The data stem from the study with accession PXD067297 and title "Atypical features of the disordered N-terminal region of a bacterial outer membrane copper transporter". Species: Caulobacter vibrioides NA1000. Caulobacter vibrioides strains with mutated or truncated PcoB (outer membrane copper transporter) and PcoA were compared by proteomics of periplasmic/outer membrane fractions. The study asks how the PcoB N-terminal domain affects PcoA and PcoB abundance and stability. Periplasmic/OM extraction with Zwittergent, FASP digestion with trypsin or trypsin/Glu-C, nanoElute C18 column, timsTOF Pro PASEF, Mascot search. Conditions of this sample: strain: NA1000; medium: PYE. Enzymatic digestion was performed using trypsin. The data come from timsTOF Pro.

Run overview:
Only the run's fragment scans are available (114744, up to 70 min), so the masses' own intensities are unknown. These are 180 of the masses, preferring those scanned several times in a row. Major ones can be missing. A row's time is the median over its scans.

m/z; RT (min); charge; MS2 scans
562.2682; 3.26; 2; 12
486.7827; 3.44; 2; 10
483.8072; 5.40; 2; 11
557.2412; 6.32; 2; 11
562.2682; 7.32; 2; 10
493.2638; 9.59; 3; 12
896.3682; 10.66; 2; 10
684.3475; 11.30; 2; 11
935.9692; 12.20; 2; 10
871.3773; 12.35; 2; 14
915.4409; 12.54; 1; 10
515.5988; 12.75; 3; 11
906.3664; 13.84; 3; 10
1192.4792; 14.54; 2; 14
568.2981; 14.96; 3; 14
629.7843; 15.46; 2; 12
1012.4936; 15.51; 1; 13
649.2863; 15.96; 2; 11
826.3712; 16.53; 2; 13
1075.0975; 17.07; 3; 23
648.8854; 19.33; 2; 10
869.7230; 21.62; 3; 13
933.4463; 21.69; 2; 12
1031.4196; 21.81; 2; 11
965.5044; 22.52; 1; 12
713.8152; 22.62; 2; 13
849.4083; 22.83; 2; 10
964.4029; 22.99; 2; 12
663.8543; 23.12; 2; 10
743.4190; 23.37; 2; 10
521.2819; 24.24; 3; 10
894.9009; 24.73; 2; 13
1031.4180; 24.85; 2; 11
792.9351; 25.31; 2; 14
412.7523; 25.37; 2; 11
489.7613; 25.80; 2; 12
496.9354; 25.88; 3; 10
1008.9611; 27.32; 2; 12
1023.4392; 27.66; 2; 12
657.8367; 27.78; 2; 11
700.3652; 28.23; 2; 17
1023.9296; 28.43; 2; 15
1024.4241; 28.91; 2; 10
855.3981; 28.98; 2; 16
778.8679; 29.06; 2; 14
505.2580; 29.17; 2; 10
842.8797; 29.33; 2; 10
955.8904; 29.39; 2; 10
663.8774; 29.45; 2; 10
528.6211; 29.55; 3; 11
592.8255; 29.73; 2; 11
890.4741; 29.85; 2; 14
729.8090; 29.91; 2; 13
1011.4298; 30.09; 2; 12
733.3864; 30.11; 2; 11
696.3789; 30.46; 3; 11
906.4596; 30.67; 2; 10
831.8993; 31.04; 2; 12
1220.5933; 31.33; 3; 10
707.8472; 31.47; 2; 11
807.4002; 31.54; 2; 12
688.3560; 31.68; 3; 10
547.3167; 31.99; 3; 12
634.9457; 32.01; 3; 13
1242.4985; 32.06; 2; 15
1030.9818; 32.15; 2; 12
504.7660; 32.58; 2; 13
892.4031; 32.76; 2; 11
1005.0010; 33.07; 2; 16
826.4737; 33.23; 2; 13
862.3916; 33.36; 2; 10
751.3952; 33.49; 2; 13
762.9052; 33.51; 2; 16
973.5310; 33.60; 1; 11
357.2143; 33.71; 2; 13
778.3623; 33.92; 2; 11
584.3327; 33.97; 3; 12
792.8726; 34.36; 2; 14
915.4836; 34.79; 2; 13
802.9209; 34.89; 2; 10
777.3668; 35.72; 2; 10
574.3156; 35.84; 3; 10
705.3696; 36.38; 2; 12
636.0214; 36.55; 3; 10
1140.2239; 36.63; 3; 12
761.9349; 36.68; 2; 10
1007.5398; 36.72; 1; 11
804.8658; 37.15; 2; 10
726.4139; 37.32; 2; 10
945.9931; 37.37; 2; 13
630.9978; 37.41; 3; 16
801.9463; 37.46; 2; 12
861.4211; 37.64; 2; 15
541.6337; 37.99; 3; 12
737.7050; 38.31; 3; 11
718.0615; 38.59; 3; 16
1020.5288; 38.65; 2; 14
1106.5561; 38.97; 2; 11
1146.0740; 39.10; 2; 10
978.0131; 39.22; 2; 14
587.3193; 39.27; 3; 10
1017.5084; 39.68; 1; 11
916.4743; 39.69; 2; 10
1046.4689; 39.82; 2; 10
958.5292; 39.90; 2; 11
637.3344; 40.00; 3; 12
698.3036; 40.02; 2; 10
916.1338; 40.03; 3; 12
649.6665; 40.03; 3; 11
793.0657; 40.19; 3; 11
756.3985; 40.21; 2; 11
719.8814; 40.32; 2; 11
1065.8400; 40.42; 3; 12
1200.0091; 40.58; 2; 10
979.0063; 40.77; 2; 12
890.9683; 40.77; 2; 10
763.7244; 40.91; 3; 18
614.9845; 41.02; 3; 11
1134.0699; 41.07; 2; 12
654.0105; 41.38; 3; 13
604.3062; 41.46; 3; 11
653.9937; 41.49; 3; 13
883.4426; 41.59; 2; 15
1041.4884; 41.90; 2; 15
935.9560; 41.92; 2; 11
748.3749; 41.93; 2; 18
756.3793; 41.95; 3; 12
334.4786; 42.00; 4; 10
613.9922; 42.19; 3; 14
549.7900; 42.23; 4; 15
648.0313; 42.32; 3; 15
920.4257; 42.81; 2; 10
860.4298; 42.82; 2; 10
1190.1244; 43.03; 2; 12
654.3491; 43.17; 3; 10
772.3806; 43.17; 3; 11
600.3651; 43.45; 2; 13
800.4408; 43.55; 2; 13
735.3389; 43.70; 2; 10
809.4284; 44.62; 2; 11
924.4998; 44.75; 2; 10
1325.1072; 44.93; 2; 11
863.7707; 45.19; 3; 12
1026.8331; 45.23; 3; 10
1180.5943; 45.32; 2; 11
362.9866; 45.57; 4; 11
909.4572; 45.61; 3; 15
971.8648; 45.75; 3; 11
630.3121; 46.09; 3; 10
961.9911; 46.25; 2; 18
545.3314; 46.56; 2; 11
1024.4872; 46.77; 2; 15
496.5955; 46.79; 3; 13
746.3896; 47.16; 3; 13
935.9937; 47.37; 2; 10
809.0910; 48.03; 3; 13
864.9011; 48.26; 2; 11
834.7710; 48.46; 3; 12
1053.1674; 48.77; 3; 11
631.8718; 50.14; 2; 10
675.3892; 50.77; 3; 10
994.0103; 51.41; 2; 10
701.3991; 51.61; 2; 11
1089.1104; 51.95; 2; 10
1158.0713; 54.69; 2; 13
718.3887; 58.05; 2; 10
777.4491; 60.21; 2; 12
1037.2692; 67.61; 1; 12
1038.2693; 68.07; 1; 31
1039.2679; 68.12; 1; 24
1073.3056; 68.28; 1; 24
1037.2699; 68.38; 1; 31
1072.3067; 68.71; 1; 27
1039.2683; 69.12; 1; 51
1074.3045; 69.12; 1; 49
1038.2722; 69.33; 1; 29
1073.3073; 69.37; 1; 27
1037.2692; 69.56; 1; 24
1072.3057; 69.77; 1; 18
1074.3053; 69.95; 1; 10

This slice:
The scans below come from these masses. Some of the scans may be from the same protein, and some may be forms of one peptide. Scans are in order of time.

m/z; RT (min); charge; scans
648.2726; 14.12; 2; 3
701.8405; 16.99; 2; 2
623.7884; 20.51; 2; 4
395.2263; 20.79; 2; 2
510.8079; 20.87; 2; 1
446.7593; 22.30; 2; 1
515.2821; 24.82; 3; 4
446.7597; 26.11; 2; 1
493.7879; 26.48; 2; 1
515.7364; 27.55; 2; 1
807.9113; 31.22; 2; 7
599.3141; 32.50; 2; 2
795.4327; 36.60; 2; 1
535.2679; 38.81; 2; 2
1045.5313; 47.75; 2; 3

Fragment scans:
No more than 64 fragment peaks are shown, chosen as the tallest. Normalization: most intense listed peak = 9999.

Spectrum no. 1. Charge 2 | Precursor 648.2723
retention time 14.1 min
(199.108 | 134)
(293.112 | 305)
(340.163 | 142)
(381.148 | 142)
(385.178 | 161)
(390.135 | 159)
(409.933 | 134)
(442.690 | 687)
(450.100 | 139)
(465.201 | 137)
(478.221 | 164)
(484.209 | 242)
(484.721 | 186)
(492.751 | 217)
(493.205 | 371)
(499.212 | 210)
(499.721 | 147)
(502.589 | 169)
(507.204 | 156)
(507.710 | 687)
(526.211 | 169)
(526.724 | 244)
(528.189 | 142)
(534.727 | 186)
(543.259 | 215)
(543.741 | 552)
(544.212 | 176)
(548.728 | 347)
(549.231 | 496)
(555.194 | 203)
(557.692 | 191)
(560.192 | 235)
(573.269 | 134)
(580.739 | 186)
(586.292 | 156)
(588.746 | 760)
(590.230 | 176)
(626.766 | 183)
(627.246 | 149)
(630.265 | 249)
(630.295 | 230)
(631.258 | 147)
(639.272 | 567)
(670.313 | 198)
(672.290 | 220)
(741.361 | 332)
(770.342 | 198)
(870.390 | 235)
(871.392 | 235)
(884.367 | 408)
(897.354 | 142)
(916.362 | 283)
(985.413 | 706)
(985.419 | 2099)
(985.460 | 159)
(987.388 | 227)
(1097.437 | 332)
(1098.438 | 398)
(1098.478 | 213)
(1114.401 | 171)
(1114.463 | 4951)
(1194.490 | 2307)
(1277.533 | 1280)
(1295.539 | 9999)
Candidates:
1. TPAERDAEDEY, probability 99%
Fragment ions:
555.194  y4
897.354  y7
1097.437  y9
549.231  y9^2+
1194.490  y10
199.108  b2
670.313  b6
741.361  b7
870.390  b8
985.419  b9
1114.463  b10
293.112  y2-H2O
588.746  y10-H2O^2+
484.209  b9-H2O^2+
548.728  b10-H2O^2+
639.272  parent-H2O^2+
1295.539  parent
871.392  b8 isotope
1098.438  y9 isotope

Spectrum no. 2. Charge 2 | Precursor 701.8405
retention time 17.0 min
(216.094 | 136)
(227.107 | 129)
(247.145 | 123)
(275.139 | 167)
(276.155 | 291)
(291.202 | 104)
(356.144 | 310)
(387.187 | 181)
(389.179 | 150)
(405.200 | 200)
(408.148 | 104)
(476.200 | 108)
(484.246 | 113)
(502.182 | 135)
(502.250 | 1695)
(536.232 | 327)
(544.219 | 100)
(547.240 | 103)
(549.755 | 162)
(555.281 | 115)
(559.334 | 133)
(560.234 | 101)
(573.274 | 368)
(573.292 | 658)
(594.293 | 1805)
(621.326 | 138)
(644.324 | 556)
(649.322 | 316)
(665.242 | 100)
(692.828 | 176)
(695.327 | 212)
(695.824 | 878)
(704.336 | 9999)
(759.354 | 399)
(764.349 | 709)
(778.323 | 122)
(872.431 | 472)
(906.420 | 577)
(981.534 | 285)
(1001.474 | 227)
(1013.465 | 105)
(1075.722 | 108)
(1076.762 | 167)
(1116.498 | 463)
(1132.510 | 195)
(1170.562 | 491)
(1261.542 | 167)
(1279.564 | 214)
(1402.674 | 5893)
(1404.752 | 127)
Candidates:
1. SQPPMTSDDLRR, probability 60%
Fragment ions:
559.334  y4
594.293  y10^2+
216.094  b2
1170.562  y10-NH3
649.322  y11-H2O^2+
692.828  parent-H2O^2+
1402.674  parent

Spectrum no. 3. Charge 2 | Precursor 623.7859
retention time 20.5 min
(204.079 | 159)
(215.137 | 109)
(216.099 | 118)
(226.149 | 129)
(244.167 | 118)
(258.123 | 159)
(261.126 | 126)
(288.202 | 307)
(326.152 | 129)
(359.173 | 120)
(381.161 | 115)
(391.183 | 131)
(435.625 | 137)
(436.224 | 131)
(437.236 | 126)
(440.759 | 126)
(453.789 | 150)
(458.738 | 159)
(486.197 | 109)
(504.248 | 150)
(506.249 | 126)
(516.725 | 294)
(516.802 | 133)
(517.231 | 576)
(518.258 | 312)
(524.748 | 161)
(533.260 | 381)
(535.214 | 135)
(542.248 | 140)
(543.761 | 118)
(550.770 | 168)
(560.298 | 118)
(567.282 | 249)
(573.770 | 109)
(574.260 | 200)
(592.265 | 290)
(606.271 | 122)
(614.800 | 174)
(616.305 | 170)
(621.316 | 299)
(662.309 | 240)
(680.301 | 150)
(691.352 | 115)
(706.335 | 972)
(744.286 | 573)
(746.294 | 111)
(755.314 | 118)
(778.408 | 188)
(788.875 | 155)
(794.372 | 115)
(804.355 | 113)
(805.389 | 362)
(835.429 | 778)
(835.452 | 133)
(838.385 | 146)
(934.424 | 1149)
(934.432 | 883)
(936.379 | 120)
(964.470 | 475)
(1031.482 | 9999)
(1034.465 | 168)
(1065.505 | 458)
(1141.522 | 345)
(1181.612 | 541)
Candidates:
1. SQPPMTSDDLR, probability 95%
Fragment ions:
288.202  y2
518.258  y4
706.335  y6
934.432  y8
1031.482  y9
216.099  b2
1141.522  y10-H2O
326.152  int(PPM)

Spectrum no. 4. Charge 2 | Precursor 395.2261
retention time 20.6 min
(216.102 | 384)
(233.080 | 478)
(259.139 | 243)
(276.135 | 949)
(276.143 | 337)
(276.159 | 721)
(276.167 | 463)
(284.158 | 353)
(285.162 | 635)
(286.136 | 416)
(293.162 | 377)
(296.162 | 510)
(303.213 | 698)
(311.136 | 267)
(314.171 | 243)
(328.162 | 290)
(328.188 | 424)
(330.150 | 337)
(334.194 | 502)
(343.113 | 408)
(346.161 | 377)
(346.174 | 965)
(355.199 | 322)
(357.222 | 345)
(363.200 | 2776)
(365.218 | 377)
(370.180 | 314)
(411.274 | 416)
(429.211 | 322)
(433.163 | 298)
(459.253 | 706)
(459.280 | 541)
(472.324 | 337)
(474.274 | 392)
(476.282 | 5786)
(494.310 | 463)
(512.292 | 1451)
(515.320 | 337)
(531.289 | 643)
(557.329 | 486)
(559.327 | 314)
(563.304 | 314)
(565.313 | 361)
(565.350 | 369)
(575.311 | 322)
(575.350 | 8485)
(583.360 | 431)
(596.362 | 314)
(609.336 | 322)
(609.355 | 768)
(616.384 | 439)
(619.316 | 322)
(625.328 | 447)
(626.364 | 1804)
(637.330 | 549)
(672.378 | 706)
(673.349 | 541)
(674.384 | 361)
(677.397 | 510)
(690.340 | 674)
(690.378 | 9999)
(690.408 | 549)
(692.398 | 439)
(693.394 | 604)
Candidates:
1. VDVLSTR, probability 99%
Fragment ions:
276.167  y2
363.200  y3
476.282  y4
575.350  y5
690.378  y6
314.171  b3
259.139  y2-NH3
346.174  y3-NH3
459.253  y4-NH3
673.349  y6-NH3
296.162  b3-H2O
328.188  int(DVL)

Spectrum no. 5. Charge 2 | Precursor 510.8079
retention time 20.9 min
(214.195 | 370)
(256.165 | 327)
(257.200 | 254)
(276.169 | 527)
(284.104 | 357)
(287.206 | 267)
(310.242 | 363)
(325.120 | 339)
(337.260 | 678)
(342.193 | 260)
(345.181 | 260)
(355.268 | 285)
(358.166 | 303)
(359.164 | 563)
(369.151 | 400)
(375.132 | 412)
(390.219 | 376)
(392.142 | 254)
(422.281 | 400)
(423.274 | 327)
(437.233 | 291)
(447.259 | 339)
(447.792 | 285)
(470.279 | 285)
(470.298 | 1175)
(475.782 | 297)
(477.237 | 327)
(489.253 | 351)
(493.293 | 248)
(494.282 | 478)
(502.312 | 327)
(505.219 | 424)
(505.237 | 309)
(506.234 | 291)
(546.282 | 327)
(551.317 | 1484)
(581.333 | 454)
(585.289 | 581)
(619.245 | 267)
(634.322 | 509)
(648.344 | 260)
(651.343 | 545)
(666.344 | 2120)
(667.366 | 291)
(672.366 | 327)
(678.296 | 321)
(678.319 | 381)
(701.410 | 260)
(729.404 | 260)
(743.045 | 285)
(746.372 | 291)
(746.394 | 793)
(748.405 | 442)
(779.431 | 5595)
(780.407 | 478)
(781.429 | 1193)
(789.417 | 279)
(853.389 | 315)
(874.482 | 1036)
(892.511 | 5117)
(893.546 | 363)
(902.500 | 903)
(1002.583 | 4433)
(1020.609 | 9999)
Candidates:
1. KLLDEFKK, probability 99%
Fragment ions:
422.281  y3
551.317  y4
666.344  y5
779.431  y6
390.219  y6^2+
892.511  y7
355.268  b3
470.298  b4
746.394  b6
648.344  y5-H2O
337.260  b3-H2O
581.333  b5-H2O
214.195  a2
1020.609  parent
392.142  int(DEF)

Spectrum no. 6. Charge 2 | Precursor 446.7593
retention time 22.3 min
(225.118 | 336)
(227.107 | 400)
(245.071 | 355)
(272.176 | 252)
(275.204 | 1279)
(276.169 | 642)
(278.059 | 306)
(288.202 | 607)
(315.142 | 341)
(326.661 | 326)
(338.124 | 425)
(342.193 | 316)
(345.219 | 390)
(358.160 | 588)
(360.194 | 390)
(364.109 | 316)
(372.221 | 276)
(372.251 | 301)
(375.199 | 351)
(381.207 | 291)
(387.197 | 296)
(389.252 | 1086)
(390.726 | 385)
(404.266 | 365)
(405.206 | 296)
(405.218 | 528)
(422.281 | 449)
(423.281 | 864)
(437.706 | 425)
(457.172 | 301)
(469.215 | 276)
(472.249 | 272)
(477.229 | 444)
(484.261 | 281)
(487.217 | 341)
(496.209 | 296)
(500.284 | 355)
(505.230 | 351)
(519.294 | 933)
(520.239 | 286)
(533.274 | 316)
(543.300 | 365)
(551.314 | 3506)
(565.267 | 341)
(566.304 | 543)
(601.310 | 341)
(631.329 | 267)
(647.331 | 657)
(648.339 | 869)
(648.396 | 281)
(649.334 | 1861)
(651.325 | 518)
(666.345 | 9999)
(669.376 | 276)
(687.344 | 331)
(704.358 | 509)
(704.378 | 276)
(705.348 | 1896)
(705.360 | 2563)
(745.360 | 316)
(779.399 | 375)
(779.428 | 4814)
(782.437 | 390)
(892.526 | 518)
Relative to scan 5, this peptide measures about 128.10 Da lighter. Recurring here: that scan's y3, y4, y5 and y6.
Candidates:
1. LLDEFKK, probability 90%
Fragment ions:
275.204  y2
422.281  y3
551.314  y4
666.345  y5
779.428  y6
404.266  y3-H2O
648.339  y5-H2O
381.207  y6-H2O^2+
276.169  int(FK)
358.160  int(LDE)
505.230  int(LDEF)
520.239  int(DEFK)

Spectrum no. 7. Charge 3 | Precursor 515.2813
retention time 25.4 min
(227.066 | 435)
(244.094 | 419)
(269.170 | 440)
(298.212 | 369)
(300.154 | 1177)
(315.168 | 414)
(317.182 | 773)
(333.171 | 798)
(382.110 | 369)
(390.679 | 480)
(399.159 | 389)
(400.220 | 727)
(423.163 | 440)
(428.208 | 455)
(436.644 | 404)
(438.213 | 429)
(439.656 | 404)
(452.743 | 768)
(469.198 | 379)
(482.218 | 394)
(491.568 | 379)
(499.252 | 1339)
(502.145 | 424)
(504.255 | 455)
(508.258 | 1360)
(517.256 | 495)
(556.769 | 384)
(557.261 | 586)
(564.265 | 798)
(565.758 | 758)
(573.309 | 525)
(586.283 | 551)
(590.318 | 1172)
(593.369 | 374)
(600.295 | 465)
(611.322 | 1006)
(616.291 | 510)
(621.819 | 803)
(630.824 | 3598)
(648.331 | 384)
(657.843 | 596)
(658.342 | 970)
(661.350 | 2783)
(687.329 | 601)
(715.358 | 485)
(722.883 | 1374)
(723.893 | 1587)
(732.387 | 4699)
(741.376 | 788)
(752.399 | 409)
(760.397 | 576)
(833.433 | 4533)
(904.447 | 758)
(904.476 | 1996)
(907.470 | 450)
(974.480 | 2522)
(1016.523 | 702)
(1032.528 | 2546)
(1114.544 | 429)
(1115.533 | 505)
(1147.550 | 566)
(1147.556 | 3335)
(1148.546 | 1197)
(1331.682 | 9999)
Candidates:
1. VLALDQATAAEKDAK, probability 99%
Fragment ions:
590.318  y5
661.350  y6
732.387  y7
833.433  y8
904.476  y9
452.743  y9^2+
1032.528  y10
1147.556  y11
630.824  y12^2+
1331.682  y13
722.883  y14^2+
315.168  y3-H2O
715.358  y7-NH3
508.258  y10-NH3^2+
621.819  y12-H2O^2+
244.094  int(DQ)
298.212  int(LAL)
300.154  int(ALD)
400.220  int(AAEK)

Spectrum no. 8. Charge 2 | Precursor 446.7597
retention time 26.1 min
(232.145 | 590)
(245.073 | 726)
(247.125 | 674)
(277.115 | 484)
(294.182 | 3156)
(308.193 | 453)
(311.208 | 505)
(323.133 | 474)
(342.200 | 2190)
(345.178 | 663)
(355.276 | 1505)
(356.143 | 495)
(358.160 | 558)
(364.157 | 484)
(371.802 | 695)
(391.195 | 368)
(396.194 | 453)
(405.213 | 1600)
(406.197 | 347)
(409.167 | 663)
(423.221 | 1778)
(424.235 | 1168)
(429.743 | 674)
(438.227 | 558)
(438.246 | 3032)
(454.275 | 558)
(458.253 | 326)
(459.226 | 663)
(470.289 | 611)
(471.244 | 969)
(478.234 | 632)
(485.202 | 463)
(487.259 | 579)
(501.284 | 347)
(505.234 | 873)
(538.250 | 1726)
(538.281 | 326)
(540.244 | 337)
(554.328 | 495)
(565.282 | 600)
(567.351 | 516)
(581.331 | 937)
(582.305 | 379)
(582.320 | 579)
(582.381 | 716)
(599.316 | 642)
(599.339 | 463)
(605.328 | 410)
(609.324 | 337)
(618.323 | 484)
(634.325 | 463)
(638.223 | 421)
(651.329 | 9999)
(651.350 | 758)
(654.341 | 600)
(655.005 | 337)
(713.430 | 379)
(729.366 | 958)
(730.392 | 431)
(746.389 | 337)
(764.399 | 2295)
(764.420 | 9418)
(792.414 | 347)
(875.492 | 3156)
Relative to scan 5, the neutral mass is about 128.10 Da lighter. The peaks in common include that scan's b3 and b4. Moved by the same mass: that scan's y3 to 294.182 (y2 here), y4 to 423.221 (y3 here), y5 to 538.250 (y4 here), y6 to 651.329 (y5 here), y7 to 764.420 (y6 here).
Candidates:
1. KLLDEFK, probability 99%
Fragment ions:
294.182  y2
423.221  y3
538.250  y4
651.329  y5
764.420  y6
355.276  b3
470.289  b4
599.339  b5
405.213  y3-H2O
406.197  y3-NH3
581.331  b5-H2O
582.320  b5-NH3
438.246  parent-NH3^2+
342.200  int(LLD)
358.160  int(LDE)
471.244  int(LLDE)

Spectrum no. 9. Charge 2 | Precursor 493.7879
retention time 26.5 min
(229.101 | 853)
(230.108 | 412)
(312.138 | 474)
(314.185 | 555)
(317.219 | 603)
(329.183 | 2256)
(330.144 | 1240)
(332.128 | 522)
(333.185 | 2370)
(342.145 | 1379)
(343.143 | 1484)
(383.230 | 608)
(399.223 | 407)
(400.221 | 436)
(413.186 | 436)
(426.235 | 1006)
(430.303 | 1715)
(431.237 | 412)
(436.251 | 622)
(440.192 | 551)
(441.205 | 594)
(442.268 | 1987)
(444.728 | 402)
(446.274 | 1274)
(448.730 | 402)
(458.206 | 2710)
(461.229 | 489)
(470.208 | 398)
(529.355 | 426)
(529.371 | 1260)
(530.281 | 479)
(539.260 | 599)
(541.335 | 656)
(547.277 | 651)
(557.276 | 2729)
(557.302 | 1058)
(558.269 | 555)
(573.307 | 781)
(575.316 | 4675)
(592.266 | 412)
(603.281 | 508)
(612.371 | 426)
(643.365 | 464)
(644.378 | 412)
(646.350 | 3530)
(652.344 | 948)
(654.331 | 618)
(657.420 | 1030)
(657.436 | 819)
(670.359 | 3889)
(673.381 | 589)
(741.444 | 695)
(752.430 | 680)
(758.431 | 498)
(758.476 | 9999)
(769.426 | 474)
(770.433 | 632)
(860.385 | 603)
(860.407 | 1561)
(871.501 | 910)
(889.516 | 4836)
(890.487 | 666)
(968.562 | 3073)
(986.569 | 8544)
Candidates:
1. PMTQVLVAK, probability 99%
Fragment ions:
317.219  y3
430.303  y4
529.371  y5
657.436  y6
758.476  y7
889.516  y8
229.101  b2
330.144  b3
458.206  b4
557.276  b5
670.359  b6
769.426  b7
741.444  y7-NH3
871.501  y8-H2O
436.251  y8-H2O^2+
312.138  b3-H2O
440.192  b4-H2O
539.260  b5-H2O
652.344  b6-H2O
986.569  parent
329.183  int(TQV)
442.268  int(TQVL)

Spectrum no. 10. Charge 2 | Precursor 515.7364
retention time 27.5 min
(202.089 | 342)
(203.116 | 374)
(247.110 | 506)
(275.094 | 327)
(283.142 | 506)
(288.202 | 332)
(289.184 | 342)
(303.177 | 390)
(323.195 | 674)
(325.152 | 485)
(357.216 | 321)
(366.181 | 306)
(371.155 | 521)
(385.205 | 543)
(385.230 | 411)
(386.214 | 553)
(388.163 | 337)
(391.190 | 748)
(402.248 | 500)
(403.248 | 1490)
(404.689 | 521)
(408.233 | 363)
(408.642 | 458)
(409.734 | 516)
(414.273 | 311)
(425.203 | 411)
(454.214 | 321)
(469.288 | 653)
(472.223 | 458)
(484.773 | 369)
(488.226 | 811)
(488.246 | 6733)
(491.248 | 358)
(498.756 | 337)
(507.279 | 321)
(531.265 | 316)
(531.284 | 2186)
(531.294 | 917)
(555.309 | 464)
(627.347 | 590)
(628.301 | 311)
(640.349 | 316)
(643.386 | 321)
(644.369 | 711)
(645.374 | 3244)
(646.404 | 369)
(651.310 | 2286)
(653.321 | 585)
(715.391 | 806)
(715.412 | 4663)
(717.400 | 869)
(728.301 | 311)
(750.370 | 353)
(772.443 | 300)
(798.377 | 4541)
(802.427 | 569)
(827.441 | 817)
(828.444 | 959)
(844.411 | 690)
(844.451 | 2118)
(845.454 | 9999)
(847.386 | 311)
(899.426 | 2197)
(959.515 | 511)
Candidates:
1. MTFYPTDR, probability 99%
Fragment ions:
391.190  y3
488.246  y4
651.310  y5
798.377  y6
899.426  y7
Likely also present: AIEALEQVR, charge 2, m/z 514.79; its peaks: b4 385.205, y3 402.248, y4 531.284, y5 644.369, y6 715.412, y7 844.451

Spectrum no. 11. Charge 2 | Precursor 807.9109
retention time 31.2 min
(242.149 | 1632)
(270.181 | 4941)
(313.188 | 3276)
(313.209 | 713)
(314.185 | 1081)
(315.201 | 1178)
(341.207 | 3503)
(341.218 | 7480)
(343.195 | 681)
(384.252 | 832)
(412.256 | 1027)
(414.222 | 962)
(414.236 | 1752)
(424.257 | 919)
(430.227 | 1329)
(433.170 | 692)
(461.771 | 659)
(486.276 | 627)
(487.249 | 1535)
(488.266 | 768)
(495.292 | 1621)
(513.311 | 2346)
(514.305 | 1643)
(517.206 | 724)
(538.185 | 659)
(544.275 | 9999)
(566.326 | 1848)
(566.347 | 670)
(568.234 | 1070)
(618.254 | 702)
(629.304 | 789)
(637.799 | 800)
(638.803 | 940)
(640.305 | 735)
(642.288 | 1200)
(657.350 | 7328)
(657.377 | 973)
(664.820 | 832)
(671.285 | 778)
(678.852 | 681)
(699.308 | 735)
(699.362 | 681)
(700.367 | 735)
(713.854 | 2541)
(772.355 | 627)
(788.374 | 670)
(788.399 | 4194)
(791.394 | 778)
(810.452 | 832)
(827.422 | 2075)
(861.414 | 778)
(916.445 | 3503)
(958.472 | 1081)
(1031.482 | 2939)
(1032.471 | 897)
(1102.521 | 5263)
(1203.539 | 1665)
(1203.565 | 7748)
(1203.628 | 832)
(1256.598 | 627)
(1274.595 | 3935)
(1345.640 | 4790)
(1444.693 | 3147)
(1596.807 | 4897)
Candidates:
1. AVVAATADQMIGGDPAK, probability 99%
Fragment ions:
315.201  y3
430.227  y4
487.249  y5
544.275  y6
657.350  y7
788.399  y8
916.445  y9
1031.482  y10
1102.521  y11
1203.565  y12
1274.595  y13
637.799  y13^2+
1345.640  y14
1444.693  y15
270.181  b3
341.218  b4
412.256  b5
513.311  b6
699.362  b8
827.422  b9
958.472  b10
1256.598  y13-H2O
629.304  y13-NH3^2+
664.820  y14-NH3^2+
713.854  y15-H2O^2+
495.292  b6-H2O
566.326  b7-H2O
242.149  int(VAA)
343.195  int(VAAT)

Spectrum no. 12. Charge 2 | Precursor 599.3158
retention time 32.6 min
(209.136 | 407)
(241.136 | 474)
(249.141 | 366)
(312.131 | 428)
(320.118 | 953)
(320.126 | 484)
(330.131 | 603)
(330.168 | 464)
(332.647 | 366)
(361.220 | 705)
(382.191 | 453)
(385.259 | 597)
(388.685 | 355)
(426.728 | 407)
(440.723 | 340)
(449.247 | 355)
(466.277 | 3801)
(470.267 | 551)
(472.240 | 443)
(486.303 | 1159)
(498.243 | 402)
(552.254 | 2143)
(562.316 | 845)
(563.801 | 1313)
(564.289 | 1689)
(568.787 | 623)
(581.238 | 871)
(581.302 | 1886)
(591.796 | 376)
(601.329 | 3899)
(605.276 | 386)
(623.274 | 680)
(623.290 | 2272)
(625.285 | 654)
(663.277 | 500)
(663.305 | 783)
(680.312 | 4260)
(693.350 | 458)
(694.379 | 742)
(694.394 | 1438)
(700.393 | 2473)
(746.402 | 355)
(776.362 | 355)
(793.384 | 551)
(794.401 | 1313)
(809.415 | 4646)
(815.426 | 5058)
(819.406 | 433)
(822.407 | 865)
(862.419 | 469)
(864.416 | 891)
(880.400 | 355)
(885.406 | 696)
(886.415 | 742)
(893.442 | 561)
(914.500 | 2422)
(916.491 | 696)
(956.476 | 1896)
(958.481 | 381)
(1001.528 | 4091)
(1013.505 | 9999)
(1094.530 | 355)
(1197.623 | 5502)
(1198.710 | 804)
Candidates:
1. ALGFDIDYRK, probability 99%
Fragment ions:
466.277  y3
581.302  y4
694.394  y5
809.415  y6
956.476  y7
1013.505  y8
563.801  y9^2+
449.247  y3-NH3
498.243  y8-H2O^2+
1197.623  parent
320.126  int(GFD)
Likely also present: HVGSNGAGLSVDVDTIPR, charge 3, m/z 598.64; its peaks: y4 486.303, b6 552.254, y5 601.329, b7 623.290, b8 680.312, y7 815.426, y8 914.500, y9 1001.528

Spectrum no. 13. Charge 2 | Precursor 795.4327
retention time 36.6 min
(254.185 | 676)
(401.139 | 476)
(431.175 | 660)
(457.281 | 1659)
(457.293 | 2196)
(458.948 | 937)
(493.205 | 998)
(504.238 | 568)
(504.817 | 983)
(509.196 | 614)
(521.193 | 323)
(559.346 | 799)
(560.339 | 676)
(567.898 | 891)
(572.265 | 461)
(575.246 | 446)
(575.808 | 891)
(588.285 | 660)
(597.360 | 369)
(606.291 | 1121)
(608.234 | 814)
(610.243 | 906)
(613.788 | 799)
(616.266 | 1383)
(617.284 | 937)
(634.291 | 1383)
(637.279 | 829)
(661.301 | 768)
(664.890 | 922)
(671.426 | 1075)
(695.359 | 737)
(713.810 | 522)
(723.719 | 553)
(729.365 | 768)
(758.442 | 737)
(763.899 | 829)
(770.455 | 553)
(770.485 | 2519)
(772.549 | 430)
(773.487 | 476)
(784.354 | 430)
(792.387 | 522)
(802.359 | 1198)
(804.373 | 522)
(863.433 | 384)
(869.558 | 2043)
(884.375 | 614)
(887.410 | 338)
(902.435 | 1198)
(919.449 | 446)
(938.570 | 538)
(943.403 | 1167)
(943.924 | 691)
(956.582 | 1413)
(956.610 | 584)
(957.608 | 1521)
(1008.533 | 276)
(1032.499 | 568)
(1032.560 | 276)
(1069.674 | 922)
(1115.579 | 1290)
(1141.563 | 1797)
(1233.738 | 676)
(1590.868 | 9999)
Candidates:
1. GGEGGYLSVVLTPGKR, probability 90%
Fragment ions:
457.293  y4
671.426  y6
770.485  y7
869.558  y8
956.582  y9
1069.674  y10
521.193  b6
634.291  b7
919.449  b10
938.570  y9-H2O
664.890  y13-H2O^2+
616.266  b7-H2O
802.359  b9-H2O
1115.579  b12-H2O
493.205  a6
606.291  a7

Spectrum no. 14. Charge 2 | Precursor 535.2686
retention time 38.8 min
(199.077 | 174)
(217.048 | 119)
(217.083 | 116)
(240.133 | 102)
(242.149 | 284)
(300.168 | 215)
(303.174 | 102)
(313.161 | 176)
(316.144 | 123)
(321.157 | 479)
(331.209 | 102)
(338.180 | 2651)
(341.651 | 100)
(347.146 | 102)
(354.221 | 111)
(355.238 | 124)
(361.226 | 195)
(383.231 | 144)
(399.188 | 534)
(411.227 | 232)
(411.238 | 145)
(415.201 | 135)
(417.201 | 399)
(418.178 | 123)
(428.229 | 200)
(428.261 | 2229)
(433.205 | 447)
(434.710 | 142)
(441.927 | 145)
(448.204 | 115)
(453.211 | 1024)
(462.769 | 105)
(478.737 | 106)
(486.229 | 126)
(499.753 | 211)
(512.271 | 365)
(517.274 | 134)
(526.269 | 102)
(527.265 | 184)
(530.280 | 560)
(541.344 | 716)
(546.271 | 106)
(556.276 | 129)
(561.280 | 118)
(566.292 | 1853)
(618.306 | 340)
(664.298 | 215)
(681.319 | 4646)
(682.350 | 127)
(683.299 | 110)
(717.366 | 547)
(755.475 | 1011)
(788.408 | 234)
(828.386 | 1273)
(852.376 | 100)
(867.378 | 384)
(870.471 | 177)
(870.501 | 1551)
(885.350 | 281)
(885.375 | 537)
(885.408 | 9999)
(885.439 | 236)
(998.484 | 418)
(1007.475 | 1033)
Relative to scan 12, this peptide measures about 128.09 Da lighter. Moved by the same mass: scan 12's y3 to 338.180 (y2 here), y4 to 453.211 (y3 here), y5 to 566.292 (y4 here), y6 to 681.319 (y5 here), y7 to 828.386 (y6 here).
Candidates:
1. ALGFDIDYR, probability 99%
Fragment ions:
338.180  y2
453.211  y3
566.292  y4
681.319  y5
828.386  y6
885.408  y7
998.484  y8
499.753  y8^2+
242.149  b3
321.157  y2-NH3
664.298  y5-NH3
486.229  b5-H2O
433.205  int(LGFD)
Likely also present: SIDTLIPVGR, charge 2, m/z 535.81; its peaks: y3 331.209, y4 428.261, b5 530.280, y5 541.344, y7 755.475, y8 870.501

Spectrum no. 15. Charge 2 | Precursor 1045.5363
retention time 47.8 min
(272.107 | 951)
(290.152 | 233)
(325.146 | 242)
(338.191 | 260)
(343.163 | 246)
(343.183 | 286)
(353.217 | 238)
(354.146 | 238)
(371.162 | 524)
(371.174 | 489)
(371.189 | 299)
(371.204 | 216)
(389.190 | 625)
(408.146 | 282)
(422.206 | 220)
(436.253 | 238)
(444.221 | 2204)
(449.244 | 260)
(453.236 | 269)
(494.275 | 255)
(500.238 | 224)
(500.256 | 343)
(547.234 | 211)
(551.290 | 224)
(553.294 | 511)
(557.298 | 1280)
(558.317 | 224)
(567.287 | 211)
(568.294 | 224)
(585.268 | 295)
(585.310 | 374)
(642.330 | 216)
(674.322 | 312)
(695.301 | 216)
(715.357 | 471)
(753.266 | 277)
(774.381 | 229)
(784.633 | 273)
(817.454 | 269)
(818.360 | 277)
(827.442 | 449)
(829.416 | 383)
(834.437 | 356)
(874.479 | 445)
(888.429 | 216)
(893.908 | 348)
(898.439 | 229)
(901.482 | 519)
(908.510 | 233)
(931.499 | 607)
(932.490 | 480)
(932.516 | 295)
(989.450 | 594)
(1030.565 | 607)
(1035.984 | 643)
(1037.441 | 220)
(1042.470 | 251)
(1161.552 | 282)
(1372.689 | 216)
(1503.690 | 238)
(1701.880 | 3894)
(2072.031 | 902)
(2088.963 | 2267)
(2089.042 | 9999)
Candidates:
1. AMSVPVTSDTAVGGFILPGDR, probability 99%
Fragment ions:
444.221  y4
557.298  y5
817.454  y7
874.479  y8
931.499  y9
1030.565  y10
1701.880  y17
389.190  b4
585.310  b6
888.429  b9
989.450  b10
272.107  b3-H2O
371.174  b4-H2O
567.287  b6-H2O
1042.470  b11-H2O
500.238  int(PVTSD)
Likely also present: QVDPEFDSIETLYGVGYR, charge 2, m/z 1044.49; its peaks: b3 343.163, y4 494.275, y5 551.290, y7 827.442

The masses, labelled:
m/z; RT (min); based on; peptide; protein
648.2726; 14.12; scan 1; TPAERDAEDEY; NYN domain protein (A0A0H3C8E5)
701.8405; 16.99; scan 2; SQPPMTSDDLRR (uncertain); NYN domain protein (A0A0H3C8E5), if the peptide is right
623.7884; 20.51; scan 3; SQPPMTSDDLR; NYN domain protein (A0A0H3C8E5)
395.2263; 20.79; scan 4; VDVLSTR; cpaB
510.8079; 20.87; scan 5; KLLDEFKK; NYN domain protein (A0A0H3C8E5)
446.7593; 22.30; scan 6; LLDEFKK; NYN domain protein (A0A0H3C8E5)
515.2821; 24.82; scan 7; VLALDQATAAEKDAK; cpaB
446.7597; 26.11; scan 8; KLLDEFK; NYN domain protein (A0A0H3C8E5)
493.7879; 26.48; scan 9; PMTQVLVAK; cpaB
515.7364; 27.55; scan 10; MTFYPTDR; NYN domain protein (A0A0H3C8E5)
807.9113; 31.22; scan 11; AVVAATADQMIGGDPAK; cpaB
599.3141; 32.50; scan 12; ALGFDIDYRK; NYN domain protein (A0A0H3C8E5)
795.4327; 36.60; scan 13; GGEGGYLSVVLTPGKR; cpaB
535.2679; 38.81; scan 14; ALGFDIDYR; NYN domain protein (A0A0H3C8E5)
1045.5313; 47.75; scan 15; AMSVPVTSDTAVGGFILPGDR; cpaB

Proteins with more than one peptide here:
- Scans 1, 3, 5, 6, 8, 10, 12 and 14: 8 peptides of NYN domain protein (CCNA_01619, A0A0H3C8E5). These scans cover residues 1-8, 24-40, 146-156 and 188-198 of its 198 residues. Scan 2 may belong here too.
- Scans 4, 7, 9, 11, 13 and 15: 6 peptides of Pilus assembly protein CpaB (cpaB, A0A0H3CC71). These scans cover residues 50-58, 105-121, 146-189 and 213-227 of its 297 residues.